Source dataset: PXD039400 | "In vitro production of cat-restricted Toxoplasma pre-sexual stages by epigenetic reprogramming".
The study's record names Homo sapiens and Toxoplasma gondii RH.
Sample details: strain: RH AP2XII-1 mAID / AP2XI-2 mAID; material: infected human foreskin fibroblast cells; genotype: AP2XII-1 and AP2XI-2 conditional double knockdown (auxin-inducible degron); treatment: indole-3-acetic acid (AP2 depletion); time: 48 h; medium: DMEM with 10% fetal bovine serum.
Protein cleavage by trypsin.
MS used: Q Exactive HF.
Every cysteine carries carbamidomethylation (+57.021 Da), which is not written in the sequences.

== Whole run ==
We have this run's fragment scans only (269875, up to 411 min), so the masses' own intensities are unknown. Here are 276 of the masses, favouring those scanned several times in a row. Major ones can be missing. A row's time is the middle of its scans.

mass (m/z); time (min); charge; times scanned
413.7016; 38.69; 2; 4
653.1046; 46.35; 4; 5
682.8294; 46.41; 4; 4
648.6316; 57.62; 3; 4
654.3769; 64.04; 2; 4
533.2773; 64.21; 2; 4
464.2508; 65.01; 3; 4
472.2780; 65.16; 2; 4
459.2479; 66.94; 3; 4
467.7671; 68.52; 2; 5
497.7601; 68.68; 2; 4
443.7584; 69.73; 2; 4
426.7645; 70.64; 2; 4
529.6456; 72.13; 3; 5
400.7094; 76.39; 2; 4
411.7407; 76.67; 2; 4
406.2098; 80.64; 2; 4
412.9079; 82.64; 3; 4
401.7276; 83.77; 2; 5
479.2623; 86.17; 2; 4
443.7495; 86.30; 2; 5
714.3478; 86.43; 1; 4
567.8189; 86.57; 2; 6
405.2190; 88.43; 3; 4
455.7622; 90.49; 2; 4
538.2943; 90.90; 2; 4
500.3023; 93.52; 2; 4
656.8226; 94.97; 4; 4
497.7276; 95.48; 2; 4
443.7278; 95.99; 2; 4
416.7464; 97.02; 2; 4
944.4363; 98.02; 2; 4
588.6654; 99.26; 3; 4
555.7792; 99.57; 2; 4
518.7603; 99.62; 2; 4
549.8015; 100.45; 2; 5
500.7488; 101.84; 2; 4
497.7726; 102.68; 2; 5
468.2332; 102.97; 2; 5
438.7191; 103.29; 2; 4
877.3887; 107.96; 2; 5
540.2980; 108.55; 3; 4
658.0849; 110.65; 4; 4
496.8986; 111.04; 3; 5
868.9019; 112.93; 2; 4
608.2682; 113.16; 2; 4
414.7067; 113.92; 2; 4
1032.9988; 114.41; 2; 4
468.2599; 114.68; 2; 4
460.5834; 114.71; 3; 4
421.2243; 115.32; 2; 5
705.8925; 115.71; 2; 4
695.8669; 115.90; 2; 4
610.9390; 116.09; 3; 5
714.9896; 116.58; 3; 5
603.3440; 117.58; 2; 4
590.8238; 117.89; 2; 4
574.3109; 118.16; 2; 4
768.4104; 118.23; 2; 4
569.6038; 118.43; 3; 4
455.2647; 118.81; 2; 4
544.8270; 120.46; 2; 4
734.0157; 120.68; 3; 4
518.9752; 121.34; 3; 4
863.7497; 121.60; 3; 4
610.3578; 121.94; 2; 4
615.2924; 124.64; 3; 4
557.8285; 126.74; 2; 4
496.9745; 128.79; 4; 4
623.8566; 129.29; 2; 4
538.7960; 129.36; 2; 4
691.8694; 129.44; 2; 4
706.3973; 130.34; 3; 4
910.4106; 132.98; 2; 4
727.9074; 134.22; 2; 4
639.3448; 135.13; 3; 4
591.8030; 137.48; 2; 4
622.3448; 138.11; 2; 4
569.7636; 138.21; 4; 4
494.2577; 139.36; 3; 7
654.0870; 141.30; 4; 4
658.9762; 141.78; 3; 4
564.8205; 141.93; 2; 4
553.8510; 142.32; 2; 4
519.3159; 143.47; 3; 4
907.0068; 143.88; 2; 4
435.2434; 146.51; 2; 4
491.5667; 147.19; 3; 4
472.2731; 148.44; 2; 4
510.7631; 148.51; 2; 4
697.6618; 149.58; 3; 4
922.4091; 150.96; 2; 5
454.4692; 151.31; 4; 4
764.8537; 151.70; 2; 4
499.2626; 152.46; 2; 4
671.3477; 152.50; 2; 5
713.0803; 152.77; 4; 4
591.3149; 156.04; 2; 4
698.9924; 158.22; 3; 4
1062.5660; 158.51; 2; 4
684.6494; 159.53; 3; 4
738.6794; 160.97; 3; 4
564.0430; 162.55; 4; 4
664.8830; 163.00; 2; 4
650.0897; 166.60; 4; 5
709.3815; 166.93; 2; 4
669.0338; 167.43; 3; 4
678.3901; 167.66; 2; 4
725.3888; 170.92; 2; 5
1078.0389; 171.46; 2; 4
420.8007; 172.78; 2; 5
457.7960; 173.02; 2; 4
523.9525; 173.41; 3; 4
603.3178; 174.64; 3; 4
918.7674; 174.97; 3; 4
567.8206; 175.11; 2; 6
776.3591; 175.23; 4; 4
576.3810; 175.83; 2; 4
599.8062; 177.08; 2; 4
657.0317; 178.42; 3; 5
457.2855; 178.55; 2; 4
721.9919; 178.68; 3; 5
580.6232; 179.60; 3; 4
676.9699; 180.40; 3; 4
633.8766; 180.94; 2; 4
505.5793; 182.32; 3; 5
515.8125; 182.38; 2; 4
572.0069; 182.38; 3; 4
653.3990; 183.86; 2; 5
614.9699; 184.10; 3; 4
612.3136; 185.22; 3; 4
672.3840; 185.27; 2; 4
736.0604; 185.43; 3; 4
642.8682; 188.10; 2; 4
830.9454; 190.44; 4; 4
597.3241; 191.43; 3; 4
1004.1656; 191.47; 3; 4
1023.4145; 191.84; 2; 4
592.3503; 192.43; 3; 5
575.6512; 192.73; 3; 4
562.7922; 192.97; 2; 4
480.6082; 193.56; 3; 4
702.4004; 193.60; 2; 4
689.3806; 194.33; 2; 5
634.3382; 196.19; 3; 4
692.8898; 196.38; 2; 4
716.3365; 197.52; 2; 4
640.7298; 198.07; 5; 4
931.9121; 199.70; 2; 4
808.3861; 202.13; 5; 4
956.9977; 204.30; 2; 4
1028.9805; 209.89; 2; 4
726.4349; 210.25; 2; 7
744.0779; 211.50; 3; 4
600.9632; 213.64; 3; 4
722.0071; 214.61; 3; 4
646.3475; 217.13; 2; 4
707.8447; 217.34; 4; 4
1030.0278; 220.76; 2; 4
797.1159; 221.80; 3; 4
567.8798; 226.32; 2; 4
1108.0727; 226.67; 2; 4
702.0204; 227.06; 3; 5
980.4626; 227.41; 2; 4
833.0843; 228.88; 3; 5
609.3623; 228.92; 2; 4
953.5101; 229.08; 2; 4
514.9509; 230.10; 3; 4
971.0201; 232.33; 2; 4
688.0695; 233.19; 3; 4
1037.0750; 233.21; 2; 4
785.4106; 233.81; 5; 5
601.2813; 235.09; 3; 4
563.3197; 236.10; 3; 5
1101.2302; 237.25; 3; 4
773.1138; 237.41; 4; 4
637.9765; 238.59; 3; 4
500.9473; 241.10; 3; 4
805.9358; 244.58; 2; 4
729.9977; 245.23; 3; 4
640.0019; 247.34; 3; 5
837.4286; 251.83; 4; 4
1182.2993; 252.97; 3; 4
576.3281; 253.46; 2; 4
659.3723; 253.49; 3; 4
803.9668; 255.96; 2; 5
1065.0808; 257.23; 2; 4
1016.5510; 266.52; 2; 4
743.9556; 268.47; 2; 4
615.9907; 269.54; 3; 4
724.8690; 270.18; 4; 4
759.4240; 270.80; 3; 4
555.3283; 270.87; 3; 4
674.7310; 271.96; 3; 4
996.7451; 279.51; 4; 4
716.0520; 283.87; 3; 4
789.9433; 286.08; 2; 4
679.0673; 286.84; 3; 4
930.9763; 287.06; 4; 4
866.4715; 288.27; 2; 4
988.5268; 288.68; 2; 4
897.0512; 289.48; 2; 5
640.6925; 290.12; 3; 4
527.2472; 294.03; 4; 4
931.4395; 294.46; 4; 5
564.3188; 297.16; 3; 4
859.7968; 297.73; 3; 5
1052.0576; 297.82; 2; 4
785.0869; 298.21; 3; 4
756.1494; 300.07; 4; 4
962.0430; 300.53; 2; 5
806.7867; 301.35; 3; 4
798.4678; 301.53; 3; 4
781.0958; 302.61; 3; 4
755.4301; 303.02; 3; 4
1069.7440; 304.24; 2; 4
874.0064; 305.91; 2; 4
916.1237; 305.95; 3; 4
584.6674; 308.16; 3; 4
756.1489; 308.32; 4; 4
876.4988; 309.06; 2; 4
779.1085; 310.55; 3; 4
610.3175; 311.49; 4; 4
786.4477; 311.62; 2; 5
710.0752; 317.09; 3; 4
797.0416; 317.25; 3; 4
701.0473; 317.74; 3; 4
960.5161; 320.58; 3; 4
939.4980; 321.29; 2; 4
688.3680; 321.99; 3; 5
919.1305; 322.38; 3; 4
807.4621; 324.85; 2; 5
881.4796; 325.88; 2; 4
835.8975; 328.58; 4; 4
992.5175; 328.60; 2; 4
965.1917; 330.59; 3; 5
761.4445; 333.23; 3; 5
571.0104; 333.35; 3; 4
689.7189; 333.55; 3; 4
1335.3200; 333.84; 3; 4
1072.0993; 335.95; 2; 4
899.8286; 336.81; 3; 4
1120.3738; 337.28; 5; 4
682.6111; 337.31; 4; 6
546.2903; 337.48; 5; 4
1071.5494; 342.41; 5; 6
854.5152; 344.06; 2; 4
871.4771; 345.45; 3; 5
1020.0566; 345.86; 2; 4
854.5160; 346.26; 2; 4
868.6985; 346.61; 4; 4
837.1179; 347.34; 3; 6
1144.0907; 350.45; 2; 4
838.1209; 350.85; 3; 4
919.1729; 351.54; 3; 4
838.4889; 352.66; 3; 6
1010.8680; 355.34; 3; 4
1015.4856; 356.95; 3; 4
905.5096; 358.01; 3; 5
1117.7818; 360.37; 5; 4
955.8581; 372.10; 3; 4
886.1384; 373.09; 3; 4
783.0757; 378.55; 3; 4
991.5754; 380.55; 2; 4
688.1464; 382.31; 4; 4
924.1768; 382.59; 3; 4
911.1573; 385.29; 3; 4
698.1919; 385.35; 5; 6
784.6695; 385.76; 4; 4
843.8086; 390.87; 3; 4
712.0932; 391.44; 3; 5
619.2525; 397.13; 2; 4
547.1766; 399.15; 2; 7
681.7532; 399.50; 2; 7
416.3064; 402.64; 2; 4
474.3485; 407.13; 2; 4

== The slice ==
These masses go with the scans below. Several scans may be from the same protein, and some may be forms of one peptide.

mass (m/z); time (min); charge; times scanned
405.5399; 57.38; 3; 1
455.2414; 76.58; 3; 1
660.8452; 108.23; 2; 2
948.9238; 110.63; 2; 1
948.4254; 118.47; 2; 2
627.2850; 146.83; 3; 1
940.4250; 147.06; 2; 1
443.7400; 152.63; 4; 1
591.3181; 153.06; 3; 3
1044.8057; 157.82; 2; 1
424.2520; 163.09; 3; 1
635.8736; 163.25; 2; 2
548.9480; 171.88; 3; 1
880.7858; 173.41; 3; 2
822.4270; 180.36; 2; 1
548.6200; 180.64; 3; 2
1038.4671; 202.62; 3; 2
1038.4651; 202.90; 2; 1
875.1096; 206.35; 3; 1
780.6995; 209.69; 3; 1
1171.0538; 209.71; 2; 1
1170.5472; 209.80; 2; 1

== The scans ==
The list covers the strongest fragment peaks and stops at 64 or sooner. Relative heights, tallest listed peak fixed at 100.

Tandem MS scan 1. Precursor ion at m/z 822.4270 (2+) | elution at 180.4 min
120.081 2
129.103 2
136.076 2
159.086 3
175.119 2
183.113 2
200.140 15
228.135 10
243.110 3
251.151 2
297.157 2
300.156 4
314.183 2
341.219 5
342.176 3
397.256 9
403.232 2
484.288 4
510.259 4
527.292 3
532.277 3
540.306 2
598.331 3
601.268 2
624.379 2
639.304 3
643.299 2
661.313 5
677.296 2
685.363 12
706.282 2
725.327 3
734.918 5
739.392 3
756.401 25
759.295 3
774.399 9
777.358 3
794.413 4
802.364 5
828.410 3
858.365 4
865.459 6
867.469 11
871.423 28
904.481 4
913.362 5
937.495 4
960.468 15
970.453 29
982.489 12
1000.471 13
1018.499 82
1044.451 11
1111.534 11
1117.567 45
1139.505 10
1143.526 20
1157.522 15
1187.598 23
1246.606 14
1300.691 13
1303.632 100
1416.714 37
Matched peaks: 397.256: y3 | 484.288: y4 | 598.331: y5 | 685.363: y6 | 756.401: y7 | 871.423: y8 | 1018.499: y9 | 1117.567: y10 | 1246.606: y11 | 1303.632: y12 | 1416.714: y13 | 228.135: b2 | 341.219: b3 | 129.103: y1-18 | 510.259: b5-17 | 1143.526: b11-17 | 200.140: a2 | 251.151: int. HL | 300.156: int. LGE | 120.081: imm(F)
Top candidate: NILGEVFDASNSHLK
Confidence: very high

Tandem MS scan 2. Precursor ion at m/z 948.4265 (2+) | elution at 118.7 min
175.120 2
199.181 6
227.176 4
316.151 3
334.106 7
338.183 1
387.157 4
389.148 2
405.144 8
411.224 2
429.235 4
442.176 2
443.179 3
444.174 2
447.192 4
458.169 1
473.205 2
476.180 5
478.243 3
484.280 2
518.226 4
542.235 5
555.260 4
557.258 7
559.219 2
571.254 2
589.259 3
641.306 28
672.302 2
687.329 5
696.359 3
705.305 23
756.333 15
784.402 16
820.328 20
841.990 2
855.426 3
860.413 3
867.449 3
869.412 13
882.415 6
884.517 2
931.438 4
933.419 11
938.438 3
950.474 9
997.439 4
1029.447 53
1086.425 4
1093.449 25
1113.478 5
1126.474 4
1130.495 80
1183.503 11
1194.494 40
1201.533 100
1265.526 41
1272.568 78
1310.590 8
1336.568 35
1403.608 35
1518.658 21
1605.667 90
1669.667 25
Matched peaks: 175.120: y1 | 338.183: y2 | 542.235: y4 | 705.305: y5 | 820.328: y6 | 933.419: y7 | 1093.449: y8 | 1194.494: y9 | 1265.526: y10 | 1336.568: y11 | 1669.667: y14 | 227.176: b2 | 429.235: b4 | 478.243: y4-64 | 641.306: y5-64 | 756.333: y6-64 | 869.412: y7-64 | 1029.447: y8-64 | 1130.495: y9-64 | 1201.533: y10-64 | 1272.568: y11-64 | 1403.608: y12-64 | 1605.667: y14-64 | 411.224: b4-18 | 199.181: a2 | 316.151: int. ISD | 334.106: int. SDM | 389.148: int. CLD | 405.144: int. SDMA | 447.192: int. ISDM
Top candidate: IISDMAATCLDYGM[Oxidation]YR
Confidence: very high

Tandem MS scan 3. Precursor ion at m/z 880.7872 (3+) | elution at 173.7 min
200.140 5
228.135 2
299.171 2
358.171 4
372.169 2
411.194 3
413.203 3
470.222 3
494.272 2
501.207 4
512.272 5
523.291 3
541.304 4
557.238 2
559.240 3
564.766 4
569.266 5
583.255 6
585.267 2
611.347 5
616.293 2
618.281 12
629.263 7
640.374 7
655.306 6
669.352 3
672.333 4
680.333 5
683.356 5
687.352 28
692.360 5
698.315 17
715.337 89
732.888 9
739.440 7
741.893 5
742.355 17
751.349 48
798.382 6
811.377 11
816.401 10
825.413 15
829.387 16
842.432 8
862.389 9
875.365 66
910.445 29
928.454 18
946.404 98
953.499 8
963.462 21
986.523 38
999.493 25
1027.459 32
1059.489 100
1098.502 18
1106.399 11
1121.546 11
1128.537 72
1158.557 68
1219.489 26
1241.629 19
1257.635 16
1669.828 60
Matched peaks: 618.281: y4 | 715.337: y5 | 358.171: y5(2+) | 875.365: y6 | 946.404: y7 | 1059.489: y8 | 1158.557: y9 | 1257.635: y10 | 1669.828: y14 | 228.135: b2 | 299.171: b3 | 692.360: b13(2+) | 741.893: b14(2+) | 698.315: y5-17 | 825.413: b8-18 | 953.499: b9-18 | 683.356: b13-18(2+) | 732.888: b14-18(2+) | 200.140: a2 | 413.203: int. PVSE | 512.272: int. PVSEV
Top candidate: QVAESSLQKPVSEVVIACPPWCR
Confidence: high
Probably co-isolated: AYHEQLSVAEITNSAFEPASMM[Oxidation]AK [z=3] - 372.169: b3 | 501.207: b4 | 583.255: y5 | 742.355: b6 | 751.349: y7 | 829.387: b7 | 928.454: b8 | 999.493: b9 | 1027.459: y9 | 1098.502: y10 | 1128.537: b10

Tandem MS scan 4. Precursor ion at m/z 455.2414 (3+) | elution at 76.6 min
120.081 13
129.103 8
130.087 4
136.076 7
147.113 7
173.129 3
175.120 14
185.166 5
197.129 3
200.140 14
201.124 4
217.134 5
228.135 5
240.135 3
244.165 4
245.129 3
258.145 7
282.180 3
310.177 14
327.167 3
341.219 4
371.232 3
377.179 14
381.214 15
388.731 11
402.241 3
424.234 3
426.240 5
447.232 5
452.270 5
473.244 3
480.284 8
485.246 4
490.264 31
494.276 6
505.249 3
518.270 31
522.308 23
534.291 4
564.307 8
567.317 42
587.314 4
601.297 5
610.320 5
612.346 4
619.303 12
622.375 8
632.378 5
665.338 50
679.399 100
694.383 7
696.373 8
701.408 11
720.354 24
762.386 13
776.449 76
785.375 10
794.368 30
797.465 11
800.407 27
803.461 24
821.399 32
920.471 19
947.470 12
Matched peaks: 175.120: y1 | 377.179: y3 | 490.264: y4 | 619.303: y5 | 720.354: y6 | 821.399: y7 | 920.471: y8 | 258.145: b3 | 601.297: y5-18 | 240.135: b3-18 | 327.167: b4-18 | 426.240: b5-18
Top candidate: GTVSVVTTELSDR
Confidence: very high

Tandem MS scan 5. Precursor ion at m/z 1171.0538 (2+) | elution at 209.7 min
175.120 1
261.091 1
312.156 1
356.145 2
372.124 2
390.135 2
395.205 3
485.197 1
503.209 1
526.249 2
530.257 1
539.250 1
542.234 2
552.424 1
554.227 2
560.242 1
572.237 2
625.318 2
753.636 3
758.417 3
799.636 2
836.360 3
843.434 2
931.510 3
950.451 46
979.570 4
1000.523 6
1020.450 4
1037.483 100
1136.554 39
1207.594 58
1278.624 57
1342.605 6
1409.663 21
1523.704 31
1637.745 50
Matched peaks: 175.120: y1 | 395.205: y3 | 526.249: y4 | 625.318: y5 | 950.451: y8 | 1037.483: y9 | 1136.554: y10 | 1207.594: y11 | 1278.624: y12 | 1409.663: y13 | 1523.704: y14 | 1637.745: y15 | 261.091: b2 | 390.135: b3 | 503.209: b4 | 836.360: y7-17 | 1020.450: y9-17 | 372.124: b3-18 | 485.197: b4-18 | 572.237: b5-18
Top candidate: EMELSLNNMAAVSPNNVMGYR with an M+1 precursor
Confidence: very high

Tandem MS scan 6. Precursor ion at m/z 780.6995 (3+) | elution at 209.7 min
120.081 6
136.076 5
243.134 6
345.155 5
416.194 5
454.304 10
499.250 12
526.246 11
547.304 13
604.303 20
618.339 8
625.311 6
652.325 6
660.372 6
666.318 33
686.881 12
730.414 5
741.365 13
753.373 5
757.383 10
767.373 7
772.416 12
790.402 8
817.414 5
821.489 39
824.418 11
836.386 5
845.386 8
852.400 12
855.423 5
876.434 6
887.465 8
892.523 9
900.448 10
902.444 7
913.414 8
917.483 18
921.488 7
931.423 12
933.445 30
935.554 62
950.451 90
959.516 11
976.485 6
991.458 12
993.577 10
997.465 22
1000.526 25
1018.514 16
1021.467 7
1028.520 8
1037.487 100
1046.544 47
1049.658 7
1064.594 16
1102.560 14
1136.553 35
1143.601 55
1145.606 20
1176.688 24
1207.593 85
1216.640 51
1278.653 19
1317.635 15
Matched peaks: 526.246: y4 | 625.311: y5 | 950.451: y8 | 1037.487: y9 | 1136.553: y10 | 1207.593: y11 | 604.303: y11(2+) | 931.423: b8 | 913.414: b8-18 | 136.076: imm(Y)
Top candidate: EMELSLNNMAAVSPNNVMGYR
Confidence: high

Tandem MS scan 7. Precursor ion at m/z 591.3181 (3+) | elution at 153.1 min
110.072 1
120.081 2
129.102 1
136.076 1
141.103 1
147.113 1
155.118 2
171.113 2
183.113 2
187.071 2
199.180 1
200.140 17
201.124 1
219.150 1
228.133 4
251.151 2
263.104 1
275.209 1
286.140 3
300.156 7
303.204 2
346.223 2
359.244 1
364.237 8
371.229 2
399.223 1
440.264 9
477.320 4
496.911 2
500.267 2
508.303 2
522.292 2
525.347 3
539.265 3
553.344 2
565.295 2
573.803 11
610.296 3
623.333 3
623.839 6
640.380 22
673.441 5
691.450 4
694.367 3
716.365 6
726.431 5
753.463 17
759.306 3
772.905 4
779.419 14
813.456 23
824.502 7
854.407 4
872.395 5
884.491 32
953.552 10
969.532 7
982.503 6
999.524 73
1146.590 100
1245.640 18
Compared with scan 1, this peptide measures about 128.09 Da heavier. Recurring here: that scan's b2. Shifted by that mass: scan 1's y3 to 525.347 (y4 here), y5 to 726.431 (y6 here), y6 to 813.456 (y7 here), y7 to 884.491 (y8 here), y8 to 999.524 (y9 here).
Matched peaks: 147.113: y1 | 275.209: y2 | 525.347: y4 | 726.431: y6 | 813.456: y7 | 884.491: y8 | 999.524: y9 | 500.267: y9(2+) | 1146.590: y10 | 573.803: y10(2+) | 1245.640: y11 | 623.333: y11(2+) | 716.365: y13(2+) | 772.905: y14(2+) | 228.133: b2 | 129.102: y1-18 | 982.503: y9-17 | 565.295: y10-17(2+) | 200.140: a2 | 171.113: int. LG | 187.071: int. GE | 251.151: int. HL | 263.104: int. FD | 286.140: int. GEV | 300.156: int. LGE | 399.223: int. LGEV | 110.072: imm(H) | 120.081: imm(F)
Top candidate: NILGEVFDASNSHLKK
Confidence: very high

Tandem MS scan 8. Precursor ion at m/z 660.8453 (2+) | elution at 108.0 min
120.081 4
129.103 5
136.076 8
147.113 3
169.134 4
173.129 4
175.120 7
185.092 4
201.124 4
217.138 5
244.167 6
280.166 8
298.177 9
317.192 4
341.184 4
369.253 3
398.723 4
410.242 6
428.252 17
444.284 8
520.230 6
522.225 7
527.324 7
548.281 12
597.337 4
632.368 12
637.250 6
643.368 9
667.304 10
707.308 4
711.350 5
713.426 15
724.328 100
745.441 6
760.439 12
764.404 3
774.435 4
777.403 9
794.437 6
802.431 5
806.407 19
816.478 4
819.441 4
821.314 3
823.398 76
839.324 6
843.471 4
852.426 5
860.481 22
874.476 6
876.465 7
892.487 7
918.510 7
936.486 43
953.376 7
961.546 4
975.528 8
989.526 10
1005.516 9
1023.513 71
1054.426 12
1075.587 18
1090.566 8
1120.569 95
Matched peaks: 175.120: y1 | 667.304: y5 | 724.328: y6 | 823.398: y7 | 936.486: y8 | 1023.513: y9 | 1120.569: y10 | 201.124: b2 | 298.177: b3 | 707.308: y6-17 | 280.166: b3-18 | 173.129: a2 | 185.092: int. PS | 120.081: imm(F)
Top candidate: VTPSLVGFTEDR
Confidence: very high
Probably co-isolated: IMNTFSVVPSPK [z=2] - 147.113: y1 | 244.167: y2 | 428.252: y4 | 527.324: y5 | 713.426: y7 | 1075.587: y10

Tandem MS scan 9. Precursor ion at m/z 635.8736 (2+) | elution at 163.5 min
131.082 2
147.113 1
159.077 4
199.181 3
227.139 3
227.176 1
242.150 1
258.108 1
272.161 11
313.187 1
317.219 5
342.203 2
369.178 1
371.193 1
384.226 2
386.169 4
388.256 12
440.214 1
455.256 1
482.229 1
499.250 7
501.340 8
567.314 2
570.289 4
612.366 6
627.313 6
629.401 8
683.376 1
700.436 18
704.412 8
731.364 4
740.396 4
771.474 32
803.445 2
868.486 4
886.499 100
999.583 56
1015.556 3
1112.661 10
Matched peaks: 147.113: y1 | 317.219: y3 | 388.256: y4 | 501.340: y5 | 629.401: y6 | 700.436: y7 | 771.474: y8 | 886.499: y9 | 999.583: y10 | 1112.661: y11 | 159.077: b2 | 272.161: b3 | 868.486: y9-18 | 131.082: a2 | 199.181: int. LL-28 | 227.176: int. LL | 242.150: int. QI | 258.108: int. DAA | 313.187: int. AQI | 342.203: int. LLD | 371.193: int. LDAA | 384.226: int. AAQI | 386.169: int. DAAQ
Top candidate: SALLDAAQIAGLK
Confidence: very high

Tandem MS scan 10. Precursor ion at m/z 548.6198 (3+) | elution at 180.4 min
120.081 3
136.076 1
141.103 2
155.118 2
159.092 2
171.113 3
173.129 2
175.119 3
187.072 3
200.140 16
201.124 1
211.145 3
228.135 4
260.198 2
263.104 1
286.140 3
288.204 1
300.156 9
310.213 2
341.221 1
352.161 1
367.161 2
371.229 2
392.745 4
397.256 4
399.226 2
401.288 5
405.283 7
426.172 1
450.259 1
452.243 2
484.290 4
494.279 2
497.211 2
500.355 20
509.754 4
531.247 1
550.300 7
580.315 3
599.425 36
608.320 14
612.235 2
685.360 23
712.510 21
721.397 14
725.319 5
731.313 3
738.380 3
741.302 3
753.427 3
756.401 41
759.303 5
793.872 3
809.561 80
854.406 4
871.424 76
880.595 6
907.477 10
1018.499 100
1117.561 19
The same neutral mass as scan 1, in a different charge state and at about the same time. Recurring here: scan 1's b3, y3, y4, y6, y7, y8, y9 and y10.
Matched peaks: 260.198: y2 | 397.256: y3 | 484.290: y4 | 685.360: y6 | 756.401: y7 | 871.424: y8 | 1018.499: y9 | 509.754: y9(2+) | 1117.561: y10 | 228.135: b2 | 341.221: b3 | 580.315: y5-18 | 738.380: y7-18 | 854.406: y8-17 | 200.140: a2 | 171.113: int. LG | 187.072: int. GE | 263.104: int. FD | 286.140: int. GEV | 300.156: int. LGE | 399.226: int. LGEV | 426.172: int. SNSH | 120.081: imm(F)
Top candidate: NILGEVFDASNSHLK
Confidence: very high
Probably co-isolated: ESAPLVVLLR [z=2] - 175.119: y1 | 288.204: y2 | 401.288: y3 | 500.355: y4 | 599.425: y5 | 712.510: y6 | 809.561: y7 | 880.595: y8

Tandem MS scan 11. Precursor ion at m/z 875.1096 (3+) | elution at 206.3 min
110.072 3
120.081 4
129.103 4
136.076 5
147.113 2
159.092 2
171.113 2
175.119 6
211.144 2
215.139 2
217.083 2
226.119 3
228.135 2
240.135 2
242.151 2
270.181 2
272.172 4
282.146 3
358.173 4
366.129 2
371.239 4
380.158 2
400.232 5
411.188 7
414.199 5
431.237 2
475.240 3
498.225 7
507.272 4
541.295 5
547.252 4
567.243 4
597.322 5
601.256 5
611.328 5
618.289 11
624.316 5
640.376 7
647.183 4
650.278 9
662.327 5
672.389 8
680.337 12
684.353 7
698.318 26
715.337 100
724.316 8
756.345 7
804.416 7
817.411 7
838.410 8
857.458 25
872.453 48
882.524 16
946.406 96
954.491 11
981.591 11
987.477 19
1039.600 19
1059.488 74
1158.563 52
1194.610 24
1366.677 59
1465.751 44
Relative to scan 3, the neutral mass is about 17.03 Da lighter. Shared peaks include scan 3's y4, y5, y5(2+), y7, y8 and y9. Moved by the same mass: scan 3's b3 to 282.146.
Matched peaks: 175.119: y1 | 618.289: y4 | 715.337: y5 | 358.173: y5(2+) | 946.406: y7 | 1059.488: y8 | 1158.563: y9 | 282.146: b3 | 411.188: b4 | 498.225: b5 | 954.491: b9 | 1366.677: b13 | 1465.751: b14 | 601.256: y4-17 | 698.318: y5-17 | 567.243: b6-18 | 680.337: b7-18 | 171.113: int. VA | 217.083: int. ES | 242.151: int. LQ | 159.092: imm(W)
Top candidate: [Gln->pyro-Glu]-QVAESSLQKPVSEVVIACPPWCR
Confidence: very high

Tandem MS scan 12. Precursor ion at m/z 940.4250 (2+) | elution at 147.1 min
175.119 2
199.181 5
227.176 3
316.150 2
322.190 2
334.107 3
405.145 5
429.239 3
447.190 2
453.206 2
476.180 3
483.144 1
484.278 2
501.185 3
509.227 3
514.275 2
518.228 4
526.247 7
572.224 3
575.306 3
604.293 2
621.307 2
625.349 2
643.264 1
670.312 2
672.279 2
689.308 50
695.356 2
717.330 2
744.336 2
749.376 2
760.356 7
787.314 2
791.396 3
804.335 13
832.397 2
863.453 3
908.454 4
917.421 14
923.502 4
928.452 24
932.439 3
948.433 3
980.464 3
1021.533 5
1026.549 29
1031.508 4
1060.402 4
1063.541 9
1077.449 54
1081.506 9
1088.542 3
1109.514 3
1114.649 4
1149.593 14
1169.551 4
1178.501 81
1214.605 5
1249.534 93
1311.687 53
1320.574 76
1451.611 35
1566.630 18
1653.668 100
Against scan 2, the neutral mass is about 16.00 Da lighter. The peaks in common include that scan's b2, b4 and y1. Moved by the same mass: that scan's y5 to 689.308, y6 to 804.335, y7 to 917.421, y8 to 1077.449, y9 to 1178.501.
Matched peaks: 175.119: y1 | 526.247: y4 | 689.308: y5 | 804.335: y6 | 917.421: y7 | 1077.449: y8 | 1178.501: y9 | 1249.534: y10 | 1320.574: y11 | 1451.611: y12 | 1566.630: y13 | 1653.668: y14 | 227.176: b2 | 429.239: b4 | 672.279: y5-17 | 787.314: y6-17 | 199.181: a2 | 316.150: int. ISD | 334.107: int. SDM | 405.145: int. SDMA | 447.190: int. ISDM
Top candidate: IISDMAATCLDYGMYR
Confidence: very high

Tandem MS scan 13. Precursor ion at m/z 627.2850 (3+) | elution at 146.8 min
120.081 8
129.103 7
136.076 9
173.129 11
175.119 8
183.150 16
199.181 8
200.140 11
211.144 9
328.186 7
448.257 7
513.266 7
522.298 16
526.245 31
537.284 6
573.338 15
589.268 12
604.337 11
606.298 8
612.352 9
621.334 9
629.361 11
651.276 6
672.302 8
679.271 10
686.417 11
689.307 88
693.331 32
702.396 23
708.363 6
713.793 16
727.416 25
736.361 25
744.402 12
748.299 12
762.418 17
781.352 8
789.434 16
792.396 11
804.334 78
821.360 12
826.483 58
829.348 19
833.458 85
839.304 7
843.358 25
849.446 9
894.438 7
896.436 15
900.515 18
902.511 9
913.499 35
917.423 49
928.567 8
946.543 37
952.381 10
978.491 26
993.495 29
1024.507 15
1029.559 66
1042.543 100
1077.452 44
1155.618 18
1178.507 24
The same neutral mass as scan 12, at another charge and at about the same time. Shared peaks include scan 12's y1, y4, y5, y6, y7, y8 and y9.
Matched peaks: 175.119: y1 | 526.245: y4 | 689.307: y5 | 804.334: y6 | 917.423: y7 | 1077.452: y8 | 1178.507: y9 | 199.181: a2 | 136.076: imm(Y)
Top candidate: IISDMAATCLDYGMYR
Confidence: high

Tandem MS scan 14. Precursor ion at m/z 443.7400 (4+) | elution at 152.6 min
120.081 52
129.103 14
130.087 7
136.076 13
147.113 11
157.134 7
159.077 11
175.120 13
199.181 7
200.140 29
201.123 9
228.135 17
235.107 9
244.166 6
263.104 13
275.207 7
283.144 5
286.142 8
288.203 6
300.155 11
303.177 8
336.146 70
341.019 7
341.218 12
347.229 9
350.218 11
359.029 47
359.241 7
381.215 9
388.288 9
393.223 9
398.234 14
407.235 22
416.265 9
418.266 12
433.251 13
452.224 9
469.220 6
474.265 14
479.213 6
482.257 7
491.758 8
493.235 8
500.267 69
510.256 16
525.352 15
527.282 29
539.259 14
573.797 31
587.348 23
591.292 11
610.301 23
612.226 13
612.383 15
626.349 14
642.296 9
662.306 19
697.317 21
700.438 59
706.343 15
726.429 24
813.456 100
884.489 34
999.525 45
Same neutral mass as scan 7, at another charge and at about the same time. Recurring here: that scan's y2, y4, y6, y7, y8, y9, y9(2+) and y10(2+).
Matched peaks: 147.113: y1 | 275.207: y2 | 388.288: y3 | 525.352: y4 | 612.383: y5 | 726.429: y6 | 813.456: y7 | 407.235: y7(2+) | 884.489: y8 | 999.525: y9 | 500.267: y9(2+) | 573.797: y10(2+) | 228.135: b2 | 341.218: b3 | 398.234: b4 | 527.282: b5 | 626.349: b6 | 129.103: y1-18 | 130.087: y1-17 | 491.758: y9-17(2+) | 381.215: b4-17 | 510.256: b5-17 | 200.140: a2 | 159.077: int. AS | 235.107: int. FD-28 | 263.104: int. FD | 286.142: int. GEV | 300.155: int. LGE | 452.224: int. NSHL | 120.081: imm(F)
Top candidate: NILGEVFDASNSHLKK
Confidence: very high

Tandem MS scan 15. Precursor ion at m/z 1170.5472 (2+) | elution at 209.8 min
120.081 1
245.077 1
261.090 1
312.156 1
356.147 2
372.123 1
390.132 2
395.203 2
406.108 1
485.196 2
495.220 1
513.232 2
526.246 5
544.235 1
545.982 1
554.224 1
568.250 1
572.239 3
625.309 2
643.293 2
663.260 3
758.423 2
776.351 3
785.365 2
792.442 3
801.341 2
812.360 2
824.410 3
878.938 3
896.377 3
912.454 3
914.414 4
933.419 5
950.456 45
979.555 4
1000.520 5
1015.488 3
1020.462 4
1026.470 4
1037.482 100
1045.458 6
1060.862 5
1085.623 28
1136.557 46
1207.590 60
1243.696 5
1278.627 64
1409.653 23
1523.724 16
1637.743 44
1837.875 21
The same neutral mass as scan 6, at another charge and at about the same time. Recurring here: that scan's y4, y5, y8, y9, y10 and y11.
Matched peaks: 395.203: y3 | 526.246: y4 | 625.309: y5 | 950.456: y8 | 1037.482: y9 | 1136.557: y10 | 1207.590: y11 | 1278.627: y12 | 1409.653: y13 | 1523.724: y14 | 1637.743: y15 | 1837.875: y17 | 261.090: b2 | 390.132: b3 | 933.419: y8-17 | 1020.462: y9-17 | 372.123: b3-18 | 572.239: b5-18
Top candidate: EMELSLNNMAAVSPNNVMGYR
Confidence: very high

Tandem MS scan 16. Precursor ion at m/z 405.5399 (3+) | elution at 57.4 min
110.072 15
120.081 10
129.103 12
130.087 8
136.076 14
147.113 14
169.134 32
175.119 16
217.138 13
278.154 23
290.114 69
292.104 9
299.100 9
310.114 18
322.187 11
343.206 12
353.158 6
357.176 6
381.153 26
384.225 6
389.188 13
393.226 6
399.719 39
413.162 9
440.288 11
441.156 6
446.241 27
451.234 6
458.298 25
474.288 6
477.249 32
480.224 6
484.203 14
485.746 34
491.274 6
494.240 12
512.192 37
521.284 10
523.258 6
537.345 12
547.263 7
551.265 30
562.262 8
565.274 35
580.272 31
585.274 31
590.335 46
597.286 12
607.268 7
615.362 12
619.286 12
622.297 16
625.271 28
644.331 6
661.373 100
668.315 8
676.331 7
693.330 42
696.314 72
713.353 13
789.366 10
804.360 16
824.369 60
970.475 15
Matched peaks: 147.113: y1 | 278.154: y2 | 477.249: y4 | 590.335: y5 | 661.373: y6 | 399.719: y7(2+) | 970.475: y9 | 485.746: y9(2+) | 551.265: y10(2+) | 625.271: b6 | 129.103: y1-18 | 130.087: y1-17 | 389.188: y3-17 | 607.268: b6-18 | 217.138: a2 | 597.286: a6 | 310.114: int. GDH | 322.187: int. HAL | 381.153: int. GDHA | 384.225: int. ALAQ | 393.226: int. HALA | 441.156: int. MGDH | 110.072: imm(H)
Top candidate: LMGDHALAQMK
Confidence: very high

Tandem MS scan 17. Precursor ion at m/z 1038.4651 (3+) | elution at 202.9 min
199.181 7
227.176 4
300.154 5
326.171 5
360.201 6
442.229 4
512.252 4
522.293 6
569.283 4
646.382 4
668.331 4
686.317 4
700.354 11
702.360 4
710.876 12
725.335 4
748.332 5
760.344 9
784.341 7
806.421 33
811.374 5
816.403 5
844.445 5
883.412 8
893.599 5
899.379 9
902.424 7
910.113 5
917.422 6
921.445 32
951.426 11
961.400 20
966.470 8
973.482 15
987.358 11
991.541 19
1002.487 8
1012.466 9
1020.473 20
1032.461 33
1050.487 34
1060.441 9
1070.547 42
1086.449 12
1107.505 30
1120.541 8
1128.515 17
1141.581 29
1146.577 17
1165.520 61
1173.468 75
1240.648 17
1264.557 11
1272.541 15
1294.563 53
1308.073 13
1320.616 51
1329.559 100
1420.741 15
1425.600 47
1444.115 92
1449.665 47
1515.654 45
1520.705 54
Matched peaks: 646.382: y6 | 806.421: y7 | 921.445: y8 | 1050.487: y9 | 1165.520: y10 | 1294.563: y11 | 1425.600: y12 | 1264.557: y21(2+) | 1308.073: y22(2+) | 1444.115: y25(2+) | 227.176: b2 | 816.403: b8 | 1032.461: b18(2+) | 199.181: a2
Top candidate: ILSANSETSFHVECLMEDEDCSGLLTR
Confidence: high

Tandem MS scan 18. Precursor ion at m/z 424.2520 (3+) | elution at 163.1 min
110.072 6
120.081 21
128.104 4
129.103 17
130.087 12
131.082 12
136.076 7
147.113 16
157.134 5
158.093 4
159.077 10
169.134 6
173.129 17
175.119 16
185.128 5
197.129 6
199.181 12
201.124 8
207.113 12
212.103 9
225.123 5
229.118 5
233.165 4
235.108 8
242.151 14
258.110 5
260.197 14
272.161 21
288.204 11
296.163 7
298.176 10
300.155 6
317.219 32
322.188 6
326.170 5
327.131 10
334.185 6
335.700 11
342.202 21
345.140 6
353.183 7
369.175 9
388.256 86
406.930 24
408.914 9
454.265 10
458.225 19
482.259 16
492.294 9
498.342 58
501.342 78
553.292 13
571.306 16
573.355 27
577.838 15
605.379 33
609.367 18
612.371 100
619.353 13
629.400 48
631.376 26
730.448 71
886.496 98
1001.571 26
The same neutral mass as scan 9, in a different charge state and at about the same time. The peaks in common include that scan's b2, b3, y1, y3, y4, y5, y6 and y9.
Matched peaks: 147.113: y1 | 260.197: y2 | 317.219: y3 | 388.256: y4 | 501.342: y5 | 629.400: y6 | 886.496: y9 | 159.077: b2 | 272.161: b3 | 571.306: b6 | 129.103: y1-18 | 130.087: y1-17 | 612.371: y6-17 | 482.259: b5-18 | 553.292: b6-18 | 131.082: a2 | 157.134: int. AL-28 | 185.128: int. AL | 201.124: int. LD-28 | 229.118: int. LD | 242.151: int. QI | 258.110: int. DAA | 300.155: int. LDA | 342.202: int. LLD
Top candidate: SALLDAAQIAGLK
Confidence: very high

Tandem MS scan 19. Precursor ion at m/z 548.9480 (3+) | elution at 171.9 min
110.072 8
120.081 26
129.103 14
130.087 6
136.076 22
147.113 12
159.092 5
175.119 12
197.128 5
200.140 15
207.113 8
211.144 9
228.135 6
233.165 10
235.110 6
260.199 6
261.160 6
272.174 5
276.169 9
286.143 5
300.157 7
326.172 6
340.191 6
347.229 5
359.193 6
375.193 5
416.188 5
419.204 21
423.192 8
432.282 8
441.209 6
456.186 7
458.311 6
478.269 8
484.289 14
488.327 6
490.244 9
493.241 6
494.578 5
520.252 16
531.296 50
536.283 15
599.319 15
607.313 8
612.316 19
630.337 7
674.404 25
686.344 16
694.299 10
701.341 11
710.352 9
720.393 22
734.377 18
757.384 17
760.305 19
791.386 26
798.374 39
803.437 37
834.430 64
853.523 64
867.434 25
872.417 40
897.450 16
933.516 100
Compared with scan 1, this peptide measures about 0.98 Da heavier. Recurring here: that scan's b2 and y4. Shifted by that mass: that scan's y5 to 599.319, y6 to 686.344, y7 to 757.384, y8 to 872.417.
Matched peaks: 147.113: y1 | 260.199: y2 | 484.289: y4 | 599.319: y5 | 300.157: y5(2+) | 686.344: y6 | 757.384: y7 | 872.417: y8 | 228.135: b2 | 129.103: y1-18 | 130.087: y1-17 | 200.140: a2 | 110.072: imm(H) | 120.081: imm(F)
Top candidate: NILGEVFDASN[Deamidated]SHLK
Confidence: very high

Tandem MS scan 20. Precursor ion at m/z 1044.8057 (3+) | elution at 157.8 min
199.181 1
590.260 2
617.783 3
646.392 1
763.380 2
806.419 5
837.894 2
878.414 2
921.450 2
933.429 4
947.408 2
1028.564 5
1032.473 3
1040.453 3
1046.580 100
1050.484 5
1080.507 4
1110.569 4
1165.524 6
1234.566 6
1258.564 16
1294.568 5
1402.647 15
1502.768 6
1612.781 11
Matched peaks: 646.392: y6 | 806.419: y7 | 921.450: y8 | 1050.484: y9 | 1165.524: y10 | 1294.568: y11 | 1040.453: b18(2+) | 1032.473: y9-18 | 199.181: a2
Top candidate: ILSANSETSFHVECLM[Oxidation]EDEDCSGLLTR with an M+3 precursor
Confidence: low

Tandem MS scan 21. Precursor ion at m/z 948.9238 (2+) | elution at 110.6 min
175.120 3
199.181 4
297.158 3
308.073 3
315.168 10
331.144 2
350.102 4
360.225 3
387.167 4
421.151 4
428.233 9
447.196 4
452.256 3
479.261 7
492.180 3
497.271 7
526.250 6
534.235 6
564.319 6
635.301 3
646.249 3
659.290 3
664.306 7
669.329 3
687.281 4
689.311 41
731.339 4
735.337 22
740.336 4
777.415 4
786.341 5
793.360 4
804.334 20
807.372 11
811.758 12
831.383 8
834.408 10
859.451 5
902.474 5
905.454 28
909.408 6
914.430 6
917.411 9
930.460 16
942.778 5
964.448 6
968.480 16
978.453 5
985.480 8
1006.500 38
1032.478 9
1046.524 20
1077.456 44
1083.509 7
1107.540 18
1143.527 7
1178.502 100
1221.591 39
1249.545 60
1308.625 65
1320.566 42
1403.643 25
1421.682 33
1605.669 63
Matched peaks: 175.120: y1 | 526.250: y4 | 689.311: y5 | 804.334: y6 | 917.411: y7 | 1077.456: y8 | 1178.502: y9 | 1249.545: y10 | 1320.566: y11 | 1605.669: y14-64 | 199.181: a2 | 350.102: int. SDM[Oxidation]
Top candidate: IISDM[Oxidation]AATCLDYGMYR with an M+1 precursor
Confidence: very high

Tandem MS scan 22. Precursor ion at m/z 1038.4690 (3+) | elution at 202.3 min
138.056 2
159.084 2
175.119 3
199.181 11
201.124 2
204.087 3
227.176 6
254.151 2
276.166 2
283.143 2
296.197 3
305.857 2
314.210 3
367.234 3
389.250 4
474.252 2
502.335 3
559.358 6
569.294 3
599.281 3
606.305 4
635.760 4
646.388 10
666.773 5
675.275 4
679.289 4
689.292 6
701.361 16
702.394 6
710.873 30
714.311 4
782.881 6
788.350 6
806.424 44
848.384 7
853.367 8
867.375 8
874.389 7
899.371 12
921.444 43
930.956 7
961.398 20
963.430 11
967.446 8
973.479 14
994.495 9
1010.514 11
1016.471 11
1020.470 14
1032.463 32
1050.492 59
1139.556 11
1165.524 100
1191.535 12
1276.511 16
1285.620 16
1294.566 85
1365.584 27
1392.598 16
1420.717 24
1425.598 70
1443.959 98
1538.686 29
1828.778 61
Same precursor as scan 17. Recurring here: scan 17's b2, b18(2+), y6, y7, y8, y10, y11 and y12.
Matched peaks: 175.119: y1 | 276.166: y2 | 389.250: y3 | 502.335: y4 | 559.358: y5 | 646.388: y6 | 806.424: y7 | 921.444: y8 | 1165.524: y10 | 1294.566: y11 | 1425.598: y12 | 1538.686: y13 | 227.176: b2 | 314.210: b3 | 1050.492: b10 | 788.350: b14(2+) | 1032.463: b18(2+) | 296.197: b3-18 | 367.234: b4-18 | 569.294: b6-17 | 199.181: a2 | 201.124: int. LS
Top candidate: ILSANSETSFHVECLMEDEDCSGLLTR
Confidence: very high

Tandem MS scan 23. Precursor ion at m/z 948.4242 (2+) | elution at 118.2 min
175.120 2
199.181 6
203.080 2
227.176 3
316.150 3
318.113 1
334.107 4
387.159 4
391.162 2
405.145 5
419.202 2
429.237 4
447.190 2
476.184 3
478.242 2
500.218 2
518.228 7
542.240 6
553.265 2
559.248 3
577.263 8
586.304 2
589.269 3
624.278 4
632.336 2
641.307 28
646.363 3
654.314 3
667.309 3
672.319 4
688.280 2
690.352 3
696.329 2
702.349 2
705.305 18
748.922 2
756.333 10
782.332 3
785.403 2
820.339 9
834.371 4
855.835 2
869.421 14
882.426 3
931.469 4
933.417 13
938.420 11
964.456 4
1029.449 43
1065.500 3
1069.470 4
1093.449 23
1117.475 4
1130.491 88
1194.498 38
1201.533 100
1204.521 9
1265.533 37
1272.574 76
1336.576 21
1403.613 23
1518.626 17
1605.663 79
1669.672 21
The same precursor as scan 2. Recurring here: that scan's y5, y6, y7, y8, y9, y10, y11 and y14.
Matched peaks: 175.120: y1 | 542.240: y4 | 705.305: y5 | 820.339: y6 | 933.417: y7 | 1093.449: y8 | 1194.498: y9 | 1265.533: y10 | 1336.576: y11 | 1669.672: y14 | 227.176: b2 | 429.237: b4 | 702.349: b7 | 478.242: y4-64 | 641.307: y5-64 | 688.280: y5-17 | 756.333: y6-64 | 869.421: y7-64 | 1029.449: y8-64 | 1130.491: y9-64 | 1201.533: y10-64 | 1272.574: y11-64 | 1403.613: y12-64 | 1605.663: y14-64 | 199.181: a2 | 316.150: int. ISD | 318.113: int. DMA | 334.107: int. SDM | 405.145: int. SDMA | 447.190: int. ISDM
Top candidate: IISDMAATCLDYGM[Oxidation]YR
Confidence: very high

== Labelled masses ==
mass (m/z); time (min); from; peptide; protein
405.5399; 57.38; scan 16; LMGDHALAQMK; DnaK family protein (A0A7J6JTV8)
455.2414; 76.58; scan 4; GTVSVVTTELSDR; DnaK family protein (A0A7J6JTV8)
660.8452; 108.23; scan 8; VTPSLVGFTEDR; DnaK family protein (A0A7J6JTV8)
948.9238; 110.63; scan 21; IISDM[Oxidation]AATCLDYGMYR with an M+1 precursor; DnaK family protein (A0A7J6JTV8)
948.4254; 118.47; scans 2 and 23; IISDMAATCLDYGM[Oxidation]YR; DnaK family protein (A0A7J6JTV8)
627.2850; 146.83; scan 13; IISDMAATCLDYGMYR; DnaK family protein (A0A7J6JTV8)
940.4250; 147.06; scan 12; IISDMAATCLDYGMYR; DnaK family protein (A0A7J6JTV8)
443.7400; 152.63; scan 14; NILGEVFDASNSHLKK; DnaK family protein (A0A7J6JTV8)
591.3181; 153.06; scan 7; NILGEVFDASNSHLKK; DnaK family protein (A0A7J6JTV8)
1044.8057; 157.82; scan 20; ILSANSETSFHVECLM[Oxidation]EDEDCSGLLTR with an M+3 precursor (uncertain); DnaK family protein (A0A7J6JTV8), if the peptide is right
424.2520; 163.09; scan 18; SALLDAAQIAGLK; DnaK family protein (A0A7J6JTV8)
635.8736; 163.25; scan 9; SALLDAAQIAGLK; DnaK family protein (A0A7J6JTV8)
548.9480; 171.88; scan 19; NILGEVFDASN[Deamidated]SHLK; DnaK family protein (A0A7J6JTV8)
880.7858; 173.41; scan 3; QVAESSLQKPVSEVVIACPPWCR; DnaK family protein (A0A7J6JTV8)
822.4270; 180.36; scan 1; NILGEVFDASNSHLK; DnaK family protein (A0A7J6JTV8)
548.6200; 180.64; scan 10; NILGEVFDASNSHLK; DnaK family protein (A0A7J6JTV8)
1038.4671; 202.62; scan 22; ILSANSETSFHVECLMEDEDCSGLLTR; DnaK family protein (A0A7J6JTV8)
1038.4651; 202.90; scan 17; ILSANSETSFHVECLMEDEDCSGLLTR; DnaK family protein (A0A7J6JTV8)
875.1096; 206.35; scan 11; [Gln->pyro-Glu]-QVAESSLQKPVSEVVIACPPWCR; DnaK family protein (A0A7J6JTV8)
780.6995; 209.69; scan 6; EMELSLNNMAAVSPNNVMGYR; DnaK family protein (A0A7J6JTV8)
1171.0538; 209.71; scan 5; EMELSLNNMAAVSPNNVMGYR with an M+1 precursor; DnaK family protein (A0A7J6JTV8)
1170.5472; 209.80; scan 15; EMELSLNNMAAVSPNNVMGYR; DnaK family protein (A0A7J6JTV8)

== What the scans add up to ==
- Scans 1, 2, 3, 4, 5, 6, 7, 8, 9, 10, 11, 12, 13, 14, 15, 16, 17, 18, 19, 21, 22 and 23: 10 peptides of DnaK family protein (TGRH88_058250, A0A7J6JTV8, Toxoplasma gondii). These scans cover residues 21-45, 47-57, 69-105, 130-152, 157-169, 173-188 and 278-304 of its 818 residues. Scan 20 may belong here too.